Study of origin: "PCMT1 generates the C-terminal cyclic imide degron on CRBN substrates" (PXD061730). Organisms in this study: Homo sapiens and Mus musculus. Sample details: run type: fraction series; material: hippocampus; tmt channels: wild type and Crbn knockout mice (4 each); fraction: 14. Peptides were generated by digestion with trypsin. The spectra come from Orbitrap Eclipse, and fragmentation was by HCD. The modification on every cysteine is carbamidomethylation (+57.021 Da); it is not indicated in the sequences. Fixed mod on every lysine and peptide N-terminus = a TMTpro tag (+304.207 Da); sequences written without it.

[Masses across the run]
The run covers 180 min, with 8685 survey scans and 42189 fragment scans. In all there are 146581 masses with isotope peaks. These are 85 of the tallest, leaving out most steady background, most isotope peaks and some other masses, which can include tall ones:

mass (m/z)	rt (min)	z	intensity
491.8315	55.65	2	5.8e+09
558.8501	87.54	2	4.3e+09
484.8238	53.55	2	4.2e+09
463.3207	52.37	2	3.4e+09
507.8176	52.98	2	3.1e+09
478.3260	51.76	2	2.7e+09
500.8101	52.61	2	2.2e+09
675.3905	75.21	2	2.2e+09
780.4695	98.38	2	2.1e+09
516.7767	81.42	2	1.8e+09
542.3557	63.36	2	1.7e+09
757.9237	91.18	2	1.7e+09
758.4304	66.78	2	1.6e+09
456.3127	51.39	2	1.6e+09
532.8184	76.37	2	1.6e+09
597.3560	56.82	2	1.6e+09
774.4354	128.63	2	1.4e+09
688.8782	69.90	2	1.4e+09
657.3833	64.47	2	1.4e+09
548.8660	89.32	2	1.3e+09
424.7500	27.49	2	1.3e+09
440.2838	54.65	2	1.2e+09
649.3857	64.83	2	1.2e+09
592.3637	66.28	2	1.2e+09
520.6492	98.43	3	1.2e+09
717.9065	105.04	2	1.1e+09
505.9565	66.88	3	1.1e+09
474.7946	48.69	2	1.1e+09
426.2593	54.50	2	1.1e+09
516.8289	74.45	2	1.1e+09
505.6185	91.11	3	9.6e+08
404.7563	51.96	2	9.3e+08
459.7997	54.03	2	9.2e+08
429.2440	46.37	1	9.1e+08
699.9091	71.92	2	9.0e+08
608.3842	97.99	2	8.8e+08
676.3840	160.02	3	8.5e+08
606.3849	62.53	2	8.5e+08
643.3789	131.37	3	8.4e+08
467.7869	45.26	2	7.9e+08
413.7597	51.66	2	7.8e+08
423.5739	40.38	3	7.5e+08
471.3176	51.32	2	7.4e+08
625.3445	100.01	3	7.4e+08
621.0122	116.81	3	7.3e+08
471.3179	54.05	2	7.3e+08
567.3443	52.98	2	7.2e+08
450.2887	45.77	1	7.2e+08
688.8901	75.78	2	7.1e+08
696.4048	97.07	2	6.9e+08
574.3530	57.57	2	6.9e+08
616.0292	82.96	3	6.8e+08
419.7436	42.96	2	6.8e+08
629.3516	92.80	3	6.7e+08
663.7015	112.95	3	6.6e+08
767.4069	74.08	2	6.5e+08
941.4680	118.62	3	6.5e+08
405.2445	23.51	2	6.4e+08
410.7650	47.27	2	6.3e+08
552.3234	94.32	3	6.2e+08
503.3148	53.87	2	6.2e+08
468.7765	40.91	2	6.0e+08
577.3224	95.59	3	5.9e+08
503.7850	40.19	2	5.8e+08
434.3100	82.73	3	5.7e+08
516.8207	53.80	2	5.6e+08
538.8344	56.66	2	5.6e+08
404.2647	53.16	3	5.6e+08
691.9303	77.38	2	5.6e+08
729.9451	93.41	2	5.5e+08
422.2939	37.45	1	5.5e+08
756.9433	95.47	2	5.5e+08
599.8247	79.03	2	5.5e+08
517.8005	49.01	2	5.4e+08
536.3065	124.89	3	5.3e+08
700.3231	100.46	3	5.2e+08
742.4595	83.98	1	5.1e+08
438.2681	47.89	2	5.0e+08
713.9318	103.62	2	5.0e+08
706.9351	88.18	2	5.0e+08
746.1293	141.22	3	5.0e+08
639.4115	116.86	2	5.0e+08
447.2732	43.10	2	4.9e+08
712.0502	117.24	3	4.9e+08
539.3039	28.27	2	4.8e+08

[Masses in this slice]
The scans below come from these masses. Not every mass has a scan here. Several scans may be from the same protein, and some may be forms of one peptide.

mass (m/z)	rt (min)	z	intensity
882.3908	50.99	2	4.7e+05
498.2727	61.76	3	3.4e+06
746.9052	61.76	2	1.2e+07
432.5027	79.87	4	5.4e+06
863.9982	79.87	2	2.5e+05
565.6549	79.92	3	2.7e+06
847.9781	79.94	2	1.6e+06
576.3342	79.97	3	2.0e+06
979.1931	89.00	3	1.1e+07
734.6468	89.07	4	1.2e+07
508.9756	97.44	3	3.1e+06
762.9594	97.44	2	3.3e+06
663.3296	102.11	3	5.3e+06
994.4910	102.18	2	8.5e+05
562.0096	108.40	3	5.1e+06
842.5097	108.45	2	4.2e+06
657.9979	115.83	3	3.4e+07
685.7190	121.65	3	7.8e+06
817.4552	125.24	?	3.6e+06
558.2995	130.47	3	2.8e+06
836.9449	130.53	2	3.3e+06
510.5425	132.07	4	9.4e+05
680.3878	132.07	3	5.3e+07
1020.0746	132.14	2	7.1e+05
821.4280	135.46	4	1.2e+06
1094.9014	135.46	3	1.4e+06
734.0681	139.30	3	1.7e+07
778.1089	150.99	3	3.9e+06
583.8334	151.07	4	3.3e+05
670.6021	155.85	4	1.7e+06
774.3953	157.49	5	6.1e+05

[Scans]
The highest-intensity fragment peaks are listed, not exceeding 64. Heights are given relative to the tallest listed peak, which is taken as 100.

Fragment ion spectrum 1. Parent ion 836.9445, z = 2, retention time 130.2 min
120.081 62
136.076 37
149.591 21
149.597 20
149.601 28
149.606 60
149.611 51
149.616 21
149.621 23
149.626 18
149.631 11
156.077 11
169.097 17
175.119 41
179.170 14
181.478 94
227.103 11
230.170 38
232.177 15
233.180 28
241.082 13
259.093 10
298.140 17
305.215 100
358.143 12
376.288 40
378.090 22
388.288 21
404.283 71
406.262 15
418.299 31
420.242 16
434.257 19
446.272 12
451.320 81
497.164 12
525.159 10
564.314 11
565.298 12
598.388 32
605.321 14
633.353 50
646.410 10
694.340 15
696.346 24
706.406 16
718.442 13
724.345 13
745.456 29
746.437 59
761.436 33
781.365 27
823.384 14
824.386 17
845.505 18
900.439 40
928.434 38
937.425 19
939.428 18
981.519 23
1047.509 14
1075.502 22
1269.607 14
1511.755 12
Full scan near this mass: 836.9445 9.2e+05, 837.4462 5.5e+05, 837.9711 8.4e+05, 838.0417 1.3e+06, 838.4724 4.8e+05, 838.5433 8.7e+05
Peak annotations:
- imm. F, 120.08
- intact tag, 305.22
- a(1), 376.29
- internal-CCG, 378.09
- b(1), 404.28
- y(1), 451.32
- internal-CCGF, 525.16
- b(2), 564.31
- y(2), 598.39
- a(3), 696.35
- b(3), 724.35
- y(3), 745.46
- b(4), 781.37
- a(5), 900.44
- b(5), 928.43
- a(6), 1047.51
- b(6), 1075.50
- y(7), 1269.61
Peptide candidates:
1) VCCGFFFK	99%
Source protein: Calmodulin-regulated spectrin-associated protein 2 (Camsap2, Q8C1B1)

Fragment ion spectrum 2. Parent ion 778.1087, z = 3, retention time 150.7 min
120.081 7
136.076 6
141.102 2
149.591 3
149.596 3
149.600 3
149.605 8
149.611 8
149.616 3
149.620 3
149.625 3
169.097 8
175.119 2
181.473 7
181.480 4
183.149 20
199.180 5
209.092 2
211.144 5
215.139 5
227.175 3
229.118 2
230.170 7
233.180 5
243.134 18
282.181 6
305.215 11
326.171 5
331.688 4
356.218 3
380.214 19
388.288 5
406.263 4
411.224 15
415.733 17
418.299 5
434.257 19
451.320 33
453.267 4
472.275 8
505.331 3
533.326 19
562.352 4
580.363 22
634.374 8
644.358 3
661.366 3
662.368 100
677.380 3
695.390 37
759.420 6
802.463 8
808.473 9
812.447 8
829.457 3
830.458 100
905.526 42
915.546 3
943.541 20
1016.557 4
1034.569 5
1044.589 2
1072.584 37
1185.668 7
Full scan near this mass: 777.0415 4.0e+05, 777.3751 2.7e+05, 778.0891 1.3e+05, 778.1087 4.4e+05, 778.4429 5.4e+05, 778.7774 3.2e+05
Peak annotations:
- internal-PA-CO, 141.10
- internal-PA, 169.10
- internal-PI-CO, 183.15
- internal-LL-CO, 199.18
- internal-PI, 211.14
- internal-LE-CO, 215.14
- internal-LL, 227.18
- internal-VE, 229.12
- internal-LE, 243.13
- internal-PAL, 282.18
- intact tag, 305.22
- internal-VEP, 326.17
- internal-LEL, 356.22
- a(1), 406.26
- internal-EPAL, 411.22
- b(1), 434.26
- y(1), 451.32
- y(5) 2+, 453.27
- a(2), 505.33
- b(2), 533.33
- y(2)-H2O, 562.35
- y(2), 580.36
- a(3), 634.37
- b(3)-H2O, 644.36
- b(3), 662.37
- y(3)-H2O, 677.38
- y(3), 695.39
- b(4), 759.42
- a(5), 802.46
- y(4), 808.47
- b(5)-H2O, 812.45
- b(5), 830.46
- y(5), 905.53
- a(6), 915.55
- b(6), 943.54
- y(6)-H2O, 1016.56
- y(6), 1034.57
- a(7), 1044.59
- b(7), 1072.58
- b(8), 1185.67
Peptide candidates:
1) EVEPALELLEPIDQ[Deamidated]K	99%
Source protein: Rab GDP dissociation inhibitor alpha (Gdi1, P50396)

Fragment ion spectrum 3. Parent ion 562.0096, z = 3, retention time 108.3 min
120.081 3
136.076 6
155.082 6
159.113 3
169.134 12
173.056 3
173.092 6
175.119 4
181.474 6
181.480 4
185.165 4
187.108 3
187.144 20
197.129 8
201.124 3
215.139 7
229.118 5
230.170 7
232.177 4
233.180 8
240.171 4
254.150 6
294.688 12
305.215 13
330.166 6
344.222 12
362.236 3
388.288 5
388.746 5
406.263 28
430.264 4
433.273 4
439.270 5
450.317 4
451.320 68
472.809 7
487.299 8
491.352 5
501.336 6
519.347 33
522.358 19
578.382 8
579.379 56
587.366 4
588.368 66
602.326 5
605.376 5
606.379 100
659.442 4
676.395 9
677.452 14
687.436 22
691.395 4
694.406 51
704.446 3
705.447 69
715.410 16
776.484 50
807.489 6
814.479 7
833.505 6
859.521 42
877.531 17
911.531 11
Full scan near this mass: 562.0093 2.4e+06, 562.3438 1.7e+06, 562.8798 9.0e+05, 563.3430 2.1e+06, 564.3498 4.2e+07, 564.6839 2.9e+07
Peak annotations:
- internal-AT-H2O, 155.08
- internal-SV-CO, 159.11
- internal-DG, 173.06
- internal-AT, 173.09
- internal-SV, 187.11
- internal-TL-CO, 187.14
- internal-TL-H2O, 197.13
- internal-IS, 201.12
- internal-TL, 215.14
- internal-LD, 229.12
- intact tag, 305.22
- internal-TLD, 330.17
- b(1), 406.26
- y(1), 451.32
- a(2), 491.35
- b(2)-H2O, 501.34
- b(2), 519.35
- y(2), 522.36
- a(3), 578.38
- y(3), 579.38
- b(3)-H2O, 588.37
- b(3), 606.38
- y(4)-H2O, 676.40
- a(4), 677.45
- b(4)-H2O, 687.44
- y(4), 694.41
- b(4), 705.45
- b(5), 776.48
- y(5), 807.49
- b(6)-H2O, 859.52
- b(6), 877.53
Peptide candidates:
1) TISVATLDGAK	99%
Source protein: Very low-density lipoprotein receptor (Vldlr, P98156)

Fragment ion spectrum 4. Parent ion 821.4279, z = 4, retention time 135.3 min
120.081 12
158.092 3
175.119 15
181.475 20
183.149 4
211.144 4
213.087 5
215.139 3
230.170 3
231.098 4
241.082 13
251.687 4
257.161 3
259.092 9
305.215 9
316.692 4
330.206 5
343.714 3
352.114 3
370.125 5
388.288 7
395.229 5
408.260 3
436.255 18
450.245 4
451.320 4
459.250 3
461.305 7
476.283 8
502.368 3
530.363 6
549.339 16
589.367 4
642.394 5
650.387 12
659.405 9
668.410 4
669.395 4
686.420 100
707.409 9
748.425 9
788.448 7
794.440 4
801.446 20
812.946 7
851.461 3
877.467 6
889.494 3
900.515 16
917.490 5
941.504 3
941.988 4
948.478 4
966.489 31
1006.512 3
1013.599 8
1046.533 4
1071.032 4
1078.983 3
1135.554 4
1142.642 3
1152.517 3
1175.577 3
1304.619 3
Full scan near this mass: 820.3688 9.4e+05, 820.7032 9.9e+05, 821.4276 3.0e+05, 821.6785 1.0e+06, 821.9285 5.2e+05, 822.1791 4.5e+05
Peak annotations:
- y(1)-NH3, 158.09
- y(1), 175.12
- internal-PL-CO, 183.15
- internal-PL, 211.14
- internal-DP, 213.09
- internal-LT, 215.14
- internal-EE-CO, 231.10
- internal-EE-H2O, 241.08
- y(2)-NH3, 257.16
- internal-EE, 259.09
- intact tag, 305.22
- y(6) 2+, 343.71
- a(1), 408.26
- b(1), 436.26
- y(4), 476.28
- internal-PK-CO, 502.37
- internal-PK, 530.36
- b(2), 549.34
- y(5), 589.37
- b(3), 650.39
- internal-PKE, 659.41
- y(6)-H2O, 668.41
- y(6)-NH3, 669.40
- y(6), 686.42
- b(4), 707.41
- b(9) 2+, 748.43
- internal-PKEE, 788.45
- b(5), 794.44
- y(7), 801.45
- b(10) 2+, 812.95
- b(6), 851.46
- b(11) 2+, 877.47
- y(8), 900.52
- internal-PKEEE, 917.49
- b(12) 2+, 941.99
- b(7)-H2O, 948.48
- b(7), 966.49
- b(13) 2+, 1006.51
- y(9), 1013.60
- internal-PKEEEE, 1046.53
- b(14) 2+, 1071.03
- b(15) 2+, 1135.55
- y(10), 1142.64
Peptide candidates:
1) MLTGSGDPKEEEEEELVDPLTTVR	99%
Source protein: Cytochrome b-c1 complex subunit 6, mitochondrial (Uqcrh, P99028)

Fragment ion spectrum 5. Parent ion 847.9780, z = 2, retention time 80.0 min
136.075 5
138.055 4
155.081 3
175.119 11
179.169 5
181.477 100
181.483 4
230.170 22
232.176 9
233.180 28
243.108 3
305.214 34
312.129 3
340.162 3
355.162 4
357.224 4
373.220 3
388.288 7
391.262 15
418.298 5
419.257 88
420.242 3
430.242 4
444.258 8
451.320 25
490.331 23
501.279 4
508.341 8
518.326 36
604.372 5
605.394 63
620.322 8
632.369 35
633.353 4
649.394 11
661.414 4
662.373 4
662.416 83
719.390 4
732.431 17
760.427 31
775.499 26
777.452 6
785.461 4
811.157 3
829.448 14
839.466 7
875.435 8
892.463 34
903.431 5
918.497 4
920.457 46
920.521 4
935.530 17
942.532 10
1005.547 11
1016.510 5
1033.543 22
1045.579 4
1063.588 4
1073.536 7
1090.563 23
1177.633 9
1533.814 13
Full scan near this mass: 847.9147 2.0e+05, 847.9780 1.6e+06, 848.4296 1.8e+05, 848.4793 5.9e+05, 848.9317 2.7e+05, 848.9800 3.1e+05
Peak annotations:
- internal-GP, 155.08
- internal-NQ, 243.11
- intact tag, 305.21
- a(1), 391.26
- b(1), 419.26
- y(1), 451.32
- a(2), 490.33
- y(2), 508.34
- b(2), 518.33
- a(3), 604.37
- y(3), 605.39
- b(3), 632.37
- y(4), 662.42
- a(4), 732.43
- b(4), 760.43
- y(5), 775.50
- prec-NH3 2+, 839.47
- a(5), 892.46
- b(5)-NH3, 903.43
- y(6)-NH3, 918.50
- b(5), 920.46
- y(6), 935.53
- a(6), 1005.55
- b(6)-NH3, 1016.51
- b(6), 1033.54
- y(7), 1063.59
- b(7)-NH3, 1073.54
- b(7), 1090.56
- y(8), 1177.63
Peptide candidates:
1) NVNQCLGPGK	99%
Source protein: Very low-density lipoprotein receptor (Vldlr, P98156)

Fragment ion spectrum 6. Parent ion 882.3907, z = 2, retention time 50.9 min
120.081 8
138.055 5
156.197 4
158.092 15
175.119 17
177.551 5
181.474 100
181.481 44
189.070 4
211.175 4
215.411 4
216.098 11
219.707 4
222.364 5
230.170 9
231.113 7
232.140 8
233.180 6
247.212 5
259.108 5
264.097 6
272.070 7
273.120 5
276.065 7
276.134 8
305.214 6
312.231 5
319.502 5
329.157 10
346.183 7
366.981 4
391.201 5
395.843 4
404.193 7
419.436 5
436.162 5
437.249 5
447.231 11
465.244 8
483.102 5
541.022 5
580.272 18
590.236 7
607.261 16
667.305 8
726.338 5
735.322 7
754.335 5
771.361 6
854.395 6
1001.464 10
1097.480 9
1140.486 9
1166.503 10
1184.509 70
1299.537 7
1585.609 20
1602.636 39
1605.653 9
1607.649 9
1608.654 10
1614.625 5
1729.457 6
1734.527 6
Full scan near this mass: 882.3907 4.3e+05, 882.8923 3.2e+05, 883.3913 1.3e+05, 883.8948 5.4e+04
Peak annotations:
- imm. F, 120.08
- y(1)-NH3, 158.09
- y(1), 175.12
- y(2), 232.14
- internal-TNG, 273.12
- intact tag, 305.21
- y(3)-NH3, 329.16
- y(3), 346.18
- internal-QFQ, 404.19
- internal-FQC, 436.16
- a(1), 437.25
- y(4), 447.23
- b(1), 465.24
- b(2), 580.27
- y(5)-NH3, 590.24
- y(5), 607.26
- b(3), 667.31
- a(4), 726.34
- y(6), 735.32
- b(4), 754.34
- y(9), 1097.48
- b(7)-NH3, 1140.49
- y(10)-H2O, 1166.50
- y(10), 1184.51
- y(11), 1299.54
Peptide candidates:
1) CDSSQFQCTNGR	99%
Source protein: Very low-density lipoprotein receptor (Vldlr, P98156)

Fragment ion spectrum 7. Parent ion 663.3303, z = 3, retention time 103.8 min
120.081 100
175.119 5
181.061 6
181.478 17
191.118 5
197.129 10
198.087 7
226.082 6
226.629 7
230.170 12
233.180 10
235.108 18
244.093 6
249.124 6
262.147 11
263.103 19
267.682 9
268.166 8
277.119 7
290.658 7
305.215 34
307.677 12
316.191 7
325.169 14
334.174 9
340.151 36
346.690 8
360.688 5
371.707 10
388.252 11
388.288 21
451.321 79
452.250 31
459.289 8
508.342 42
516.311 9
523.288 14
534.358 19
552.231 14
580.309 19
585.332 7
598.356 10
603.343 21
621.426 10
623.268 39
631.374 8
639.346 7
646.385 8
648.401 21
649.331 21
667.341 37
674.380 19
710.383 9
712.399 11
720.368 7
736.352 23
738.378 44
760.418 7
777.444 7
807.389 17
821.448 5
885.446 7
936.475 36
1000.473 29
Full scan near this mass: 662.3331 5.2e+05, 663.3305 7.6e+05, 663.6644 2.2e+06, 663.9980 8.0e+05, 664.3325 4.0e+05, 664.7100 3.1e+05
Peak annotations:
- imm. F, 120.08
- intact tag, 305.22
- y(1), 451.32
- b(1), 452.25
- b(2)-CH4SO, 459.29
- b(3)-CH4SO, 516.31
- b(2), 523.29
- y(2)-CH4SO, 534.36
- b(3), 580.31
- y(2), 598.36
- b(4)-CH4SO, 603.34
- a(4), 639.35
- y(3)-CH4SO, 648.40
- b(4)-H2O, 649.33
- b(4), 667.34
- b(5)-CH4SO, 674.38
- a(5), 710.38
- y(3), 712.40
- b(5)-H2O, 720.37
- b(5), 738.38
- y(4)-CH4SO, 777.44
- b(6)-CH4SO, 821.45
- b(6), 885.45
- b(7)-CH4SO, 936.48
- b(7), 1000.47
Peptide candidates:
1) M[Oxidation]AGSAFDFENM[Oxidation]K	99%
Source protein: Rab GDP dissociation inhibitor alpha (Gdi1, P50396)

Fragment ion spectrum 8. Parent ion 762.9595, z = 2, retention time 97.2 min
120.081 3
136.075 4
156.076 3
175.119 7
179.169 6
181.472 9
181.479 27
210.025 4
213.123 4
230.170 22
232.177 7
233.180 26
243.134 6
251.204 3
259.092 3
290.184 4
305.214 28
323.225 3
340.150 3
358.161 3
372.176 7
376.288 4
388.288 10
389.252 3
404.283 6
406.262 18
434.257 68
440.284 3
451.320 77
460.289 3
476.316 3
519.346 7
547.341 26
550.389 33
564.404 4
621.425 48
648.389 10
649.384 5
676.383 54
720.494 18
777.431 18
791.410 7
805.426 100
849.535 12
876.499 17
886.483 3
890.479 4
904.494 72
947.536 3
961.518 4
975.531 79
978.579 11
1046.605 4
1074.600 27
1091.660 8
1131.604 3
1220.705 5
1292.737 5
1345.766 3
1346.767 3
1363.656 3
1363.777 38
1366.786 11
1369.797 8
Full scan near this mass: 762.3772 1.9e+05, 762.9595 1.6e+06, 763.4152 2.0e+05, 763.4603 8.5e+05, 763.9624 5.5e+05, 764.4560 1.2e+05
Peak annotations:
- internal-LE, 243.13
- internal-EE, 259.09
- intact tag, 305.21
- internal-EEV-H2O, 340.15
- internal-EEV, 358.16
- internal-LEE, 372.18
- a(1), 406.26
- b(1), 434.26
- y(1), 451.32
- a(2), 519.35
- b(2), 547.34
- y(2), 550.39
- y(3), 621.43
- a(3), 648.39
- b(3), 676.38
- y(4), 720.49
- a(4), 777.43
- b(4), 805.43
- y(5), 849.54
- a(5), 876.50
- b(5)-H2O, 886.48
- b(5), 904.49
- a(6), 947.54
- b(6), 975.53
- y(6), 978.58
- a(7), 1046.61
- b(7), 1074.60
- y(7), 1091.66
Peptide candidates:
1) ELEEVAVK	99%
Source protein: T-complex protein 11-like protein 1 (Tcp11l1, Q8BTG3)

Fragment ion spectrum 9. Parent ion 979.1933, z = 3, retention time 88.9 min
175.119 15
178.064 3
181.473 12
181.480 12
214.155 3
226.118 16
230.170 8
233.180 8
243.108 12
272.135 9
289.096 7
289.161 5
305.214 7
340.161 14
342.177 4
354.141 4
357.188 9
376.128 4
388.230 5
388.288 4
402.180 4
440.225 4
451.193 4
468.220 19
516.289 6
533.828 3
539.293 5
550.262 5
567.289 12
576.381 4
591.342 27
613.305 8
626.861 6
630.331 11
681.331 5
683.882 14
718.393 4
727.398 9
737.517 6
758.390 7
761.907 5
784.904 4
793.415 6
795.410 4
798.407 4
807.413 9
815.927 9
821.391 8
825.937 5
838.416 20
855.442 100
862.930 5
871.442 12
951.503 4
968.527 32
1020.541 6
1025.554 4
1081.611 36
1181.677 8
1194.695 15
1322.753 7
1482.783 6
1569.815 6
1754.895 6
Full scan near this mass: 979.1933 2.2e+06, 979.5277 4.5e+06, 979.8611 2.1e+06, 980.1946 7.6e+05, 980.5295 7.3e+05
Peak annotations:
- y(1), 175.12
- internal-PQ, 226.12
- internal-QN, 243.11
- y(2)-NH3, 272.14
- internal-CQ, 289.10
- y(2), 289.16
- intact tag, 305.21
- internal-PQN, 340.16
- internal-NQV, 342.18
- internal-SCQ, 376.13
- y(3), 388.23
- internal-CQI, 402.18
- internal-PQNQ, 468.22
- y(4), 516.29
- b(4) 2+, 533.83
- internal-PQNQV, 567.29
- b(5) 2+, 591.34
- y(5)-NH3, 613.31
- b(6) 2+, 626.86
- y(5), 630.33
- internal-PQNQVN, 681.33
- b(7) 2+, 683.88
- b(8)-H2O 2+, 718.39
- b(8) 2+, 727.40
- b(1), 737.52
- y(6), 758.39
- b(9)-H2O 2+, 798.41
- b(9) 2+, 807.41
- y(7)-NH3, 838.42
- y(7), 855.44
- b(10)-NH3 2+, 862.93
- b(10) 2+, 871.44
- y(8)-NH3, 951.50
- y(8), 968.53
- y(9), 1081.61
- b(5), 1181.68
- y(10), 1194.70
- y(11), 1322.75
- y(12), 1482.78
- y(13), 1569.82
- y(15), 1754.90
Peptide candidates:
1) KNTNDANSCQIIIPQNQVNR	99%
Source protein: Rab GDP dissociation inhibitor alpha (Gdi1, P50396) (or a close relative)

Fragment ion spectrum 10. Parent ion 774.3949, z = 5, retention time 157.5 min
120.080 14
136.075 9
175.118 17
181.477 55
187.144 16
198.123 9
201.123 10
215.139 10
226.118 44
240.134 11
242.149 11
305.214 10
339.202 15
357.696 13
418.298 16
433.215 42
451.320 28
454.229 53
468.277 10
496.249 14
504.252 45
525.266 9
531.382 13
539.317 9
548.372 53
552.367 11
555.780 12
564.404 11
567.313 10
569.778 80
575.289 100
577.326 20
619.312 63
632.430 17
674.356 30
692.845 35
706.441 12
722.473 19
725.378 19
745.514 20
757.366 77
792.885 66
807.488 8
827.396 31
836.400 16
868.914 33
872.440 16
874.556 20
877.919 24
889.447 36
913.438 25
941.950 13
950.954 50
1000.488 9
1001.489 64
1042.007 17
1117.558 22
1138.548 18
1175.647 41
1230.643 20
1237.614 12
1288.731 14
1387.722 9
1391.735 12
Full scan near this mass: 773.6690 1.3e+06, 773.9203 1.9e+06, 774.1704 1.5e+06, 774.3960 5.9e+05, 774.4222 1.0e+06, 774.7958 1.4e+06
Peak annotations:
- imm. F, 120.08
- imm. Y, 136.08
- y(1), 175.12
- internal-TL-CO, 187.14
- internal-PQ-CO, 198.12
- internal-VT, 201.12
- internal-TL, 215.14
- internal-PQ, 226.12
- internal-LQ, 242.15
- intact tag, 305.21
- internal-PQL, 339.20
- y(5), 433.22
- internal-PQLD, 454.23
- b(1), 468.28
- y(6), 504.25
- b(2), 539.32
- internal-PQLDI, 567.31
- b(7) 2+, 569.78
- y(7), 575.29
- b(8) 2+, 619.31
- y(8), 674.36
- b(9) 2+, 692.85
- b(4), 725.38
- b(10) 2+, 757.37
- b(11) 2+, 792.89
- b(12)-H2O 2+, 827.40
- b(12) 2+, 836.40
- b(5), 872.44
- b(13)-H2O 2+, 877.92
- y(10), 889.45
- b(14)-H2O 2+, 913.44
- b(15)-H2O 2+, 941.95
- b(15) 2+, 950.95
- b(16) 2+, 1000.49
- b(6), 1001.49
- b(17)-H2O 2+, 1042.01
- y(12), 1117.56
- b(7), 1138.55
- y(13), 1230.64
- b(8), 1237.61
Peptide candidates:
1) YAGEFEHVFEASTAGVTLQAPQLDINTVAAGGGSR	99%
Source protein: 5-oxoprolinase (Oplah, Q8K010)

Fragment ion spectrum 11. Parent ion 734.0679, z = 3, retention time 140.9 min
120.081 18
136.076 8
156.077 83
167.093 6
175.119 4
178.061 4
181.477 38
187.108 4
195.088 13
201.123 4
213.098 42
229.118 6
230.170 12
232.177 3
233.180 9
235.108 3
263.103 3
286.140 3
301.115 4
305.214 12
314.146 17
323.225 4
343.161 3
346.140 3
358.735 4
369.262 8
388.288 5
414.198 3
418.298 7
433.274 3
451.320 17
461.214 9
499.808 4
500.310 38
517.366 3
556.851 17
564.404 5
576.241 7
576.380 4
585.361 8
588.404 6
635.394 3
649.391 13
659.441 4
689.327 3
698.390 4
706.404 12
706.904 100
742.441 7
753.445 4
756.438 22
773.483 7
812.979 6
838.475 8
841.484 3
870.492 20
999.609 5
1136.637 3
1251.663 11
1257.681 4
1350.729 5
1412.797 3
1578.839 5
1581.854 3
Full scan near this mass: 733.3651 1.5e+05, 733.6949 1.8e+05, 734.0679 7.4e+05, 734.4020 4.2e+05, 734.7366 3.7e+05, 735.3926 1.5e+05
Peak annotations:
- imm. F, 120.08
- y(1), 156.08
- y(2)-H2O, 195.09
- internal-DL-CO, 201.12
- y(2), 213.10
- internal-DL, 229.12
- internal-FD-CO, 235.11
- internal-FD, 263.10
- internal-DLG, 286.14
- internal-GQD, 301.12
- intact tag, 305.21
- y(3), 314.15
- internal-QDV, 343.16
- b(1) 2+, 369.26
- internal-DLGQ, 414.20
- y(4), 461.21
- b(3) 2+, 500.31
- b(4) 2+, 556.85
- y(5), 576.24
- b(5) 2+, 585.36
- b(6) 2+, 649.39
- y(6), 689.33
- b(7)-NH3 2+, 698.39
- b(7) 2+, 706.90
- b(8) 2+, 756.44
- b(9) 2+, 812.98
- b(10) 2+, 870.49
- b(3), 999.61
- b(7), 1412.80
Peptide candidates:
1) KFDLGQDVIDFTGH	99%
Source protein: Rab GDP dissociation inhibitor alpha (Gdi1, P50396) (or a close relative)

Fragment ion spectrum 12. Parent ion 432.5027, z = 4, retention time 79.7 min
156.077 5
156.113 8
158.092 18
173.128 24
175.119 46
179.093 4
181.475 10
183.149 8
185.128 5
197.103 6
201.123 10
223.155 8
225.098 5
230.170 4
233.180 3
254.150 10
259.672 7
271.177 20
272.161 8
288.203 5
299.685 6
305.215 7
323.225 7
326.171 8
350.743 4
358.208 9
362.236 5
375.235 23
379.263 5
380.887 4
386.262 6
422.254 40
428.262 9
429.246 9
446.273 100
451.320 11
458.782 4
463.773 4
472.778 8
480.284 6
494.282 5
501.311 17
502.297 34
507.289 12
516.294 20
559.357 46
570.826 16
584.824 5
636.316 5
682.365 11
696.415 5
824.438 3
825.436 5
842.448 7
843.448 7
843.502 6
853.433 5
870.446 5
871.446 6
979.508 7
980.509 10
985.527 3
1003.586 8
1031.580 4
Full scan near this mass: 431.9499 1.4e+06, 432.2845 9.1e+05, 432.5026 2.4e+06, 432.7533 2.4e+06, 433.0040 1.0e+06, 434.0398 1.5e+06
Peak annotations:
- y(1)-NH3, 158.09
- internal-SI-CO, 173.13
- y(1), 175.12
- internal-IA, 185.13
- internal-SH-CO, 197.10
- internal-SI, 201.12
- internal-SH, 225.10
- internal-IAS-H2O, 254.15
- b(2) 2+, 259.67
- y(2)-NH3, 271.18
- internal-IAS, 272.16
- y(2), 288.20
- b(3)-NH3 2+, 299.69
- intact tag, 305.22
- internal-PLD, 326.17
- y(3)-NH3, 358.21
- b(1), 362.24
- y(3), 375.24
- b(5) 2+, 422.25
- y(4)-H2O, 428.26
- y(4)-NH3, 429.25
- y(4), 446.27
- b(6)-H2O 2+, 463.77
- b(6) 2+, 472.78
- b(2)-NH3, 501.31
- b(7)-H2O 2+, 507.29
- b(7) 2+, 516.29
- y(5), 559.36
- b(8) 2+, 584.82
- y(6), 696.42
- b(5), 843.50
- a(7), 1003.59
- b(7), 1031.58
Peptide candidates:
1) GRPLDTSHIASIR	99%
Source protein: 5-oxoprolinase (Oplah, Q8K010)

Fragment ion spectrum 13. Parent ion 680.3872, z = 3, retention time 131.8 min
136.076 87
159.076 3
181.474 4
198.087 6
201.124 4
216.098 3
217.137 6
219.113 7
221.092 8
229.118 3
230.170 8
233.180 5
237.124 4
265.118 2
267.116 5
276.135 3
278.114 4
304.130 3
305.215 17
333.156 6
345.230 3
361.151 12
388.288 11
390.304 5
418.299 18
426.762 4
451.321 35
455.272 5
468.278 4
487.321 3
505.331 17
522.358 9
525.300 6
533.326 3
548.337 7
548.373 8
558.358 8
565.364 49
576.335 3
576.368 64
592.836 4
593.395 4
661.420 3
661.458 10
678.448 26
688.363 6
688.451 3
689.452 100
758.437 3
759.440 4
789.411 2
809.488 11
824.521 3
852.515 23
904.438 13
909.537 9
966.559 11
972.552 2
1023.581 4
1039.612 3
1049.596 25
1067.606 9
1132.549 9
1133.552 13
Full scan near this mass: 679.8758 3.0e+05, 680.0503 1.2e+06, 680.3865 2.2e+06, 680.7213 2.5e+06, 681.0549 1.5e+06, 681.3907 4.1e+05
Peak annotations:
- imm. Y, 136.08
- internal-SA, 159.08
- internal-GGT-H2O, 198.09
- internal-GGT, 216.10
- internal-YG, 221.09
- internal-TY-CO, 237.12
- internal-TY, 265.12
- internal-YGG, 278.11
- intact tag, 305.22
- a(1), 390.30
- b(1), 418.30
- y(1), 451.32
- b(2)-H2O, 487.32
- b(2), 505.33
- y(2)-NH3, 548.34
- a(3), 548.37
- b(3)-H2O, 558.36
- y(2), 565.36
- b(3), 576.37
- y(3)-NH3, 661.42
- a(4), 661.46
- y(3), 678.45
- b(4), 689.45
- y(4), 809.49
- a(5), 824.52
- b(5), 852.52
- b(6), 909.54
- b(7), 966.56
- y(5), 972.55
- a(8), 1039.61
- b(8)-H2O, 1049.60
- b(8), 1067.61
Peptide candidates:
1) LSAIYGGTYMLNK	99%
Source protein: Rab GDP dissociation inhibitor alpha (Gdi1, P50396) (or a close relative)

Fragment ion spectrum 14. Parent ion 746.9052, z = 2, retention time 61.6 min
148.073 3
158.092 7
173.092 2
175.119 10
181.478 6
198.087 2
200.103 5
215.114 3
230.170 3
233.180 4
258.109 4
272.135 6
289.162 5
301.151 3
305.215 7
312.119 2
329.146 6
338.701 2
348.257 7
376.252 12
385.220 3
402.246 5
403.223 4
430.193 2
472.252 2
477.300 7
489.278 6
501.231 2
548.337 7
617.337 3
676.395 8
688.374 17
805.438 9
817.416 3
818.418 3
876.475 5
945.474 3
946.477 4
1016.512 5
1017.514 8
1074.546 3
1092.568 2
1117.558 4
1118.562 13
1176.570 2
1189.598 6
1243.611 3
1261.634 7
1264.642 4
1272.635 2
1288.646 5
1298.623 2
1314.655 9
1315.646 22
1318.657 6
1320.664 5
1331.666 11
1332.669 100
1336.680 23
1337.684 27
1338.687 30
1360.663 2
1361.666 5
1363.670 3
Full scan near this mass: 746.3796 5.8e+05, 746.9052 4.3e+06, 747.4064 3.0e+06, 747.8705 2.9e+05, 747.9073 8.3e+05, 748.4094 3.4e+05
Peak annotations:
- y(1)-NH3, 158.09
- y(1), 175.12
- y(2)-NH3, 215.11
- y(3)-NH3, 272.14
- y(3), 289.16
- internal-TAQ, 301.15
- intact tag, 305.22
- internal-AQE, 329.15
- a(1), 348.26
- b(1), 376.25
- y(4)-NH3, 385.22
- y(4), 402.25
- internal-TAQE, 430.19
- y(5)-NH3, 472.25
- b(2), 477.30
- y(5), 489.28
- b(3), 548.34
- y(6), 617.34
- b(4), 676.40
- y(7), 688.37
- b(5), 805.44
- y(8), 817.42
- b(6), 876.48
- y(9), 945.47
- y(10), 1016.51
- b(8)-NH3, 1074.55
- y(11), 1117.56
Peptide candidates:
1) ATAQEAQSLGGR	99%
Source protein: Dehydrogenase/reductase SDR family member 1 (Dhrs1, Q99L04)

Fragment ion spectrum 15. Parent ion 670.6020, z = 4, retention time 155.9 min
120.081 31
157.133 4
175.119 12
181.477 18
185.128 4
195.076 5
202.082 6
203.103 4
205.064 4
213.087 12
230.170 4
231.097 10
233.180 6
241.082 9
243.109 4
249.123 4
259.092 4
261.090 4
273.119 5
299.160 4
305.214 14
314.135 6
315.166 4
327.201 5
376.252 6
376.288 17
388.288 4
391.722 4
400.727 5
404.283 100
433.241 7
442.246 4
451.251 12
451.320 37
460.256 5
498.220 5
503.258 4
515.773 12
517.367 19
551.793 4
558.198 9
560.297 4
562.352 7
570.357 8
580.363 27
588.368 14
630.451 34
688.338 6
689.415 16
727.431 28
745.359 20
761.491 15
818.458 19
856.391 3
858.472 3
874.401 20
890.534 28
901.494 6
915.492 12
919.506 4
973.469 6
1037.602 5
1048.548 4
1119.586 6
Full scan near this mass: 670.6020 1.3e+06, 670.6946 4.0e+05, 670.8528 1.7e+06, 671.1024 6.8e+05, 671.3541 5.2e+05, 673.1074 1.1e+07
Peak annotations:
- imm. F, 120.08
- internal-AL-CO, 157.13
- internal-AL, 185.13
- internal-SN, 202.08
- internal-TE-CO, 203.10
- internal-M[Oxidation]G, 205.06
- internal-TE-H2O, 213.09
- internal-TE, 231.10
- internal-ASN, 273.12
- intact tag, 305.21
- internal-SNL, 315.17
- a(1), 376.29
- b(1), 404.28
- y(1), 451.32
- y(2)-H2O, 562.35
- b(3)-H2O, 570.36
- y(2), 580.36
- b(3), 588.37
- b(4), 689.42
- y(3), 727.43
- b(5), 818.46
- y(4), 858.47
- b(6)-H2O, 901.49
- y(5), 915.49
- b(6), 919.51
- b(7), 1048.55
- b(8), 1119.59
Peptide candidates:
1) VPSTETEALASNLM[Oxidation]GMFEK	99%
Source protein: Rab GDP dissociation inhibitor alpha (Gdi1, P50396)

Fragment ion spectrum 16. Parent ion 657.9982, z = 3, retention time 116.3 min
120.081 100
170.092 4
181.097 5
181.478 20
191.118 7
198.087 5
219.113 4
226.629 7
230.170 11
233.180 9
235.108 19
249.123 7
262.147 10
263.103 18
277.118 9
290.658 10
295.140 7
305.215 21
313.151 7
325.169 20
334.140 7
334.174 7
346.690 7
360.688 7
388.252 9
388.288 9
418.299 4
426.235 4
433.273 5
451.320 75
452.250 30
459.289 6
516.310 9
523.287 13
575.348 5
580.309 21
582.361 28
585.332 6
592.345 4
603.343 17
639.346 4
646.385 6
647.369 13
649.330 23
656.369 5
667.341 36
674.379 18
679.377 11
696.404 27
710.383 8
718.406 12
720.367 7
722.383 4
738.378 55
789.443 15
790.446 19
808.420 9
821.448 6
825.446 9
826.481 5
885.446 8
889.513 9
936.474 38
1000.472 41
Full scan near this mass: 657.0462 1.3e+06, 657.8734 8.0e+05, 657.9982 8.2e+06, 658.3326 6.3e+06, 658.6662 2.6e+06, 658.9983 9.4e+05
Relative to scan 7, the neutral mass is about 16.00 Da lighter. Shared peaks include scan 7's b(1), b(2), b(3), b(4), b(5), b(6), b(7) and y(1). Shifted by that mass: scan 7's y(2) to 582.36, y(3) to 696.40.
Peak annotations:
- imm. F, 120.08
- internal-AF-CO, 191.12
- internal-AF, 219.11
- internal-FD-CO, 235.11
- internal-FE-CO, 249.12
- internal-FD, 263.10
- internal-FE, 277.12
- intact tag, 305.22
- internal-AFD, 334.14
- y(1), 451.32
- b(1), 452.25
- b(2)-CH4SO, 459.29
- b(3)-CH4SO, 516.31
- b(2), 523.29
- b(3), 580.31
- y(2), 582.36
- b(4)-CH4SO, 603.34
- a(4), 639.35
- b(4)-H2O, 649.33
- b(4), 667.34
- b(5)-CH4SO, 674.38
- y(3)-NH3, 679.38
- y(3), 696.40
- a(5), 710.38
- b(5)-H2O, 720.37
- b(5), 738.38
- y(4)-NH3, 808.42
- b(6)-CH4SO, 821.45
- y(4), 825.45
- b(6), 885.45
- b(7)-CH4SO, 936.47
- b(7), 1000.47
Peptide candidates:
1) M[Oxidation]AGSAFDFENMK	99%
Source protein: Rab GDP dissociation inhibitor alpha (Gdi1, P50396)

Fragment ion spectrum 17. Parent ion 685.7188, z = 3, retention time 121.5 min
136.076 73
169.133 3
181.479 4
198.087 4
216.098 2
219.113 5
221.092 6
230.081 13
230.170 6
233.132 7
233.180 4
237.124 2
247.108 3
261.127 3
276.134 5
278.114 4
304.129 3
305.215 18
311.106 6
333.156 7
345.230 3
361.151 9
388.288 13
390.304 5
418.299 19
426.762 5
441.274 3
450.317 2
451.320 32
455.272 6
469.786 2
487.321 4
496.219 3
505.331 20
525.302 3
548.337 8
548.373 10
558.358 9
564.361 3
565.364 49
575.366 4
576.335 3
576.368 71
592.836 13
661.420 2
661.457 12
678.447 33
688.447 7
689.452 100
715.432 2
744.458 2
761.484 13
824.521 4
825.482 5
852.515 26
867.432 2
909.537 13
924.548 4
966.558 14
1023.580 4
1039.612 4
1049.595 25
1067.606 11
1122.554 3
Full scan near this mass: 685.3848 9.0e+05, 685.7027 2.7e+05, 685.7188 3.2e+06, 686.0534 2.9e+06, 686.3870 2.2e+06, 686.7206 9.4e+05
Against scan 13, this peptide measures about 15.99 Da heavier. Recurring here: that scan's b(4), b(5), b(6), b(7), b(8), y(1), y(2) and y(3). Moved by the same mass: scan 13's y(4) to 825.48.
Peak annotations:
- imm. Y, 136.08
- internal-GGT-H2O, 198.09
- internal-GGT, 216.10
- internal-YG, 221.09
- internal-M[Oxidation]L-CO, 233.13
- internal-M[Oxidation]L, 261.13
- internal-YGG, 278.11
- intact tag, 305.22
- internal-YM[Oxidation], 311.11
- a(1), 390.30
- b(1), 418.30
- y(1), 451.32
- b(2)-H2O, 487.32
- b(2), 505.33
- y(2)-NH3, 548.34
- a(3), 548.37
- b(3)-H2O, 558.36
- y(2), 565.36
- b(3), 576.37
- y(3)-NH3, 661.42
- a(4), 661.46
- y(3), 678.45
- b(4), 689.45
- y(4)-CH4SO, 761.48
- a(5), 824.52
- y(4), 825.48
- b(5), 852.52
- b(6), 909.54
- y(5)-CH4SO, 924.55
- b(7), 966.56
- a(8), 1039.61
- b(8)-H2O, 1049.60
- b(8), 1067.61
Peptide candidates:
1) LSAIYGGTYM[Oxidation]LNK	99%
Source protein: Rab GDP dissociation inhibitor alpha (Gdi1, P50396) (or a close relative)

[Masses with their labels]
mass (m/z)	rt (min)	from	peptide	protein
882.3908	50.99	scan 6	CDSSQFQCTNGR	Vldlr
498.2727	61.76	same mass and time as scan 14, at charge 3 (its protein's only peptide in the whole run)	ATAQEAQSLGGR	Dhrs1 (rests on one peptide)
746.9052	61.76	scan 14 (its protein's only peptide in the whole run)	ATAQEAQSLGGR	Dhrs1 (rests on one peptide)
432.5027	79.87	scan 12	GRPLDTSHIASIR	Oplah
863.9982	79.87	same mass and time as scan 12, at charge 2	GRPLDTSHIASIR	Oplah
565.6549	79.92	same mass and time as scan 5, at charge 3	NVNQCLGPGK	Vldlr
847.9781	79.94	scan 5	NVNQCLGPGK	Vldlr
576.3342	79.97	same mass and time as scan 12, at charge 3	GRPLDTSHIASIR	Oplah
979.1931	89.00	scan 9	KNTNDANSCQIIIPQNQVNR	Gdi1 (or a close relative)
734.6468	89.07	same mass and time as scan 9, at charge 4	KNTNDANSCQIIIPQNQVNR	Gdi1 (or a close relative)
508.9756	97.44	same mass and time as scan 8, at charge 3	ELEEVAVK	Tcp11l1
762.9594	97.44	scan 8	ELEEVAVK	Tcp11l1
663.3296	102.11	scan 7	M[Oxidation]AGSAFDFENM[Oxidation]K	Gdi1
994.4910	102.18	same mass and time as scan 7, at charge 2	M[Oxidation]AGSAFDFENM[Oxidation]K	Gdi1
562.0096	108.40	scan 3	TISVATLDGAK	Vldlr
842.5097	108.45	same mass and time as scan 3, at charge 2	TISVATLDGAK	Vldlr
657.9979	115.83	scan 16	M[Oxidation]AGSAFDFENMK	Gdi1
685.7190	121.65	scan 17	LSAIYGGTYM[Oxidation]LNK	Gdi1 (or a close relative)
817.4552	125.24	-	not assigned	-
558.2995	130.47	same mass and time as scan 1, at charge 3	VCCGFFFK	Camsap2
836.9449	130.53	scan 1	VCCGFFFK	Camsap2
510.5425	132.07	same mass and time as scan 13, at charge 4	LSAIYGGTYMLNK	Gdi1 (or a close relative)
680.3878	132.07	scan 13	LSAIYGGTYMLNK	Gdi1 (or a close relative)
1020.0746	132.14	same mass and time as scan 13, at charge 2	LSAIYGGTYMLNK	Gdi1 (or a close relative)
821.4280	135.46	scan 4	MLTGSGDPKEEEEEELVDPLTTVR	Uqcrh
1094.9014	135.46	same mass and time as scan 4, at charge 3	MLTGSGDPKEEEEEELVDPLTTVR	Uqcrh
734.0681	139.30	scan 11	KFDLGQDVIDFTGH	Gdi1 (or a close relative)
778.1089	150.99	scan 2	EVEPALELLEPIDQ[Deamidated]K	Gdi1
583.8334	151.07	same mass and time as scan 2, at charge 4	EVEPALELLEPIDQ[Deamidated]K	Gdi1
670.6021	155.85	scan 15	VPSTETEALASNLM[Oxidation]GMFEK	Gdi1
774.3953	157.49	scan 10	YAGEFEHVFEASTAGVTLQAPQLDINTVAAGGGSR	Oplah

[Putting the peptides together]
- Scans 2, 7, 9, 11, 13, 15, 16 and 17: 6 peptides of Rab GDP dissociation inhibitor alpha (Gdi1, P50396). These scans cover residues 119-137, 174-187, 241-253, 309-328, 365-379 and 424-435 of its 447 residues. 3 of the peptides could also come from a close relative.
- Scans 3, 5 and 6: 3 peptides of Very low-density lipoprotein receptor (Vldlr, P98156). These scans cover residues 33-44, 314-323 and 536-546 of its 873 residues.
- Scans 10 and 12: 2 peptides of 5-oxoprolinase (Oplah, Q8K010). These scans cover residues 66-78 and 325-359 of its 1288 residues.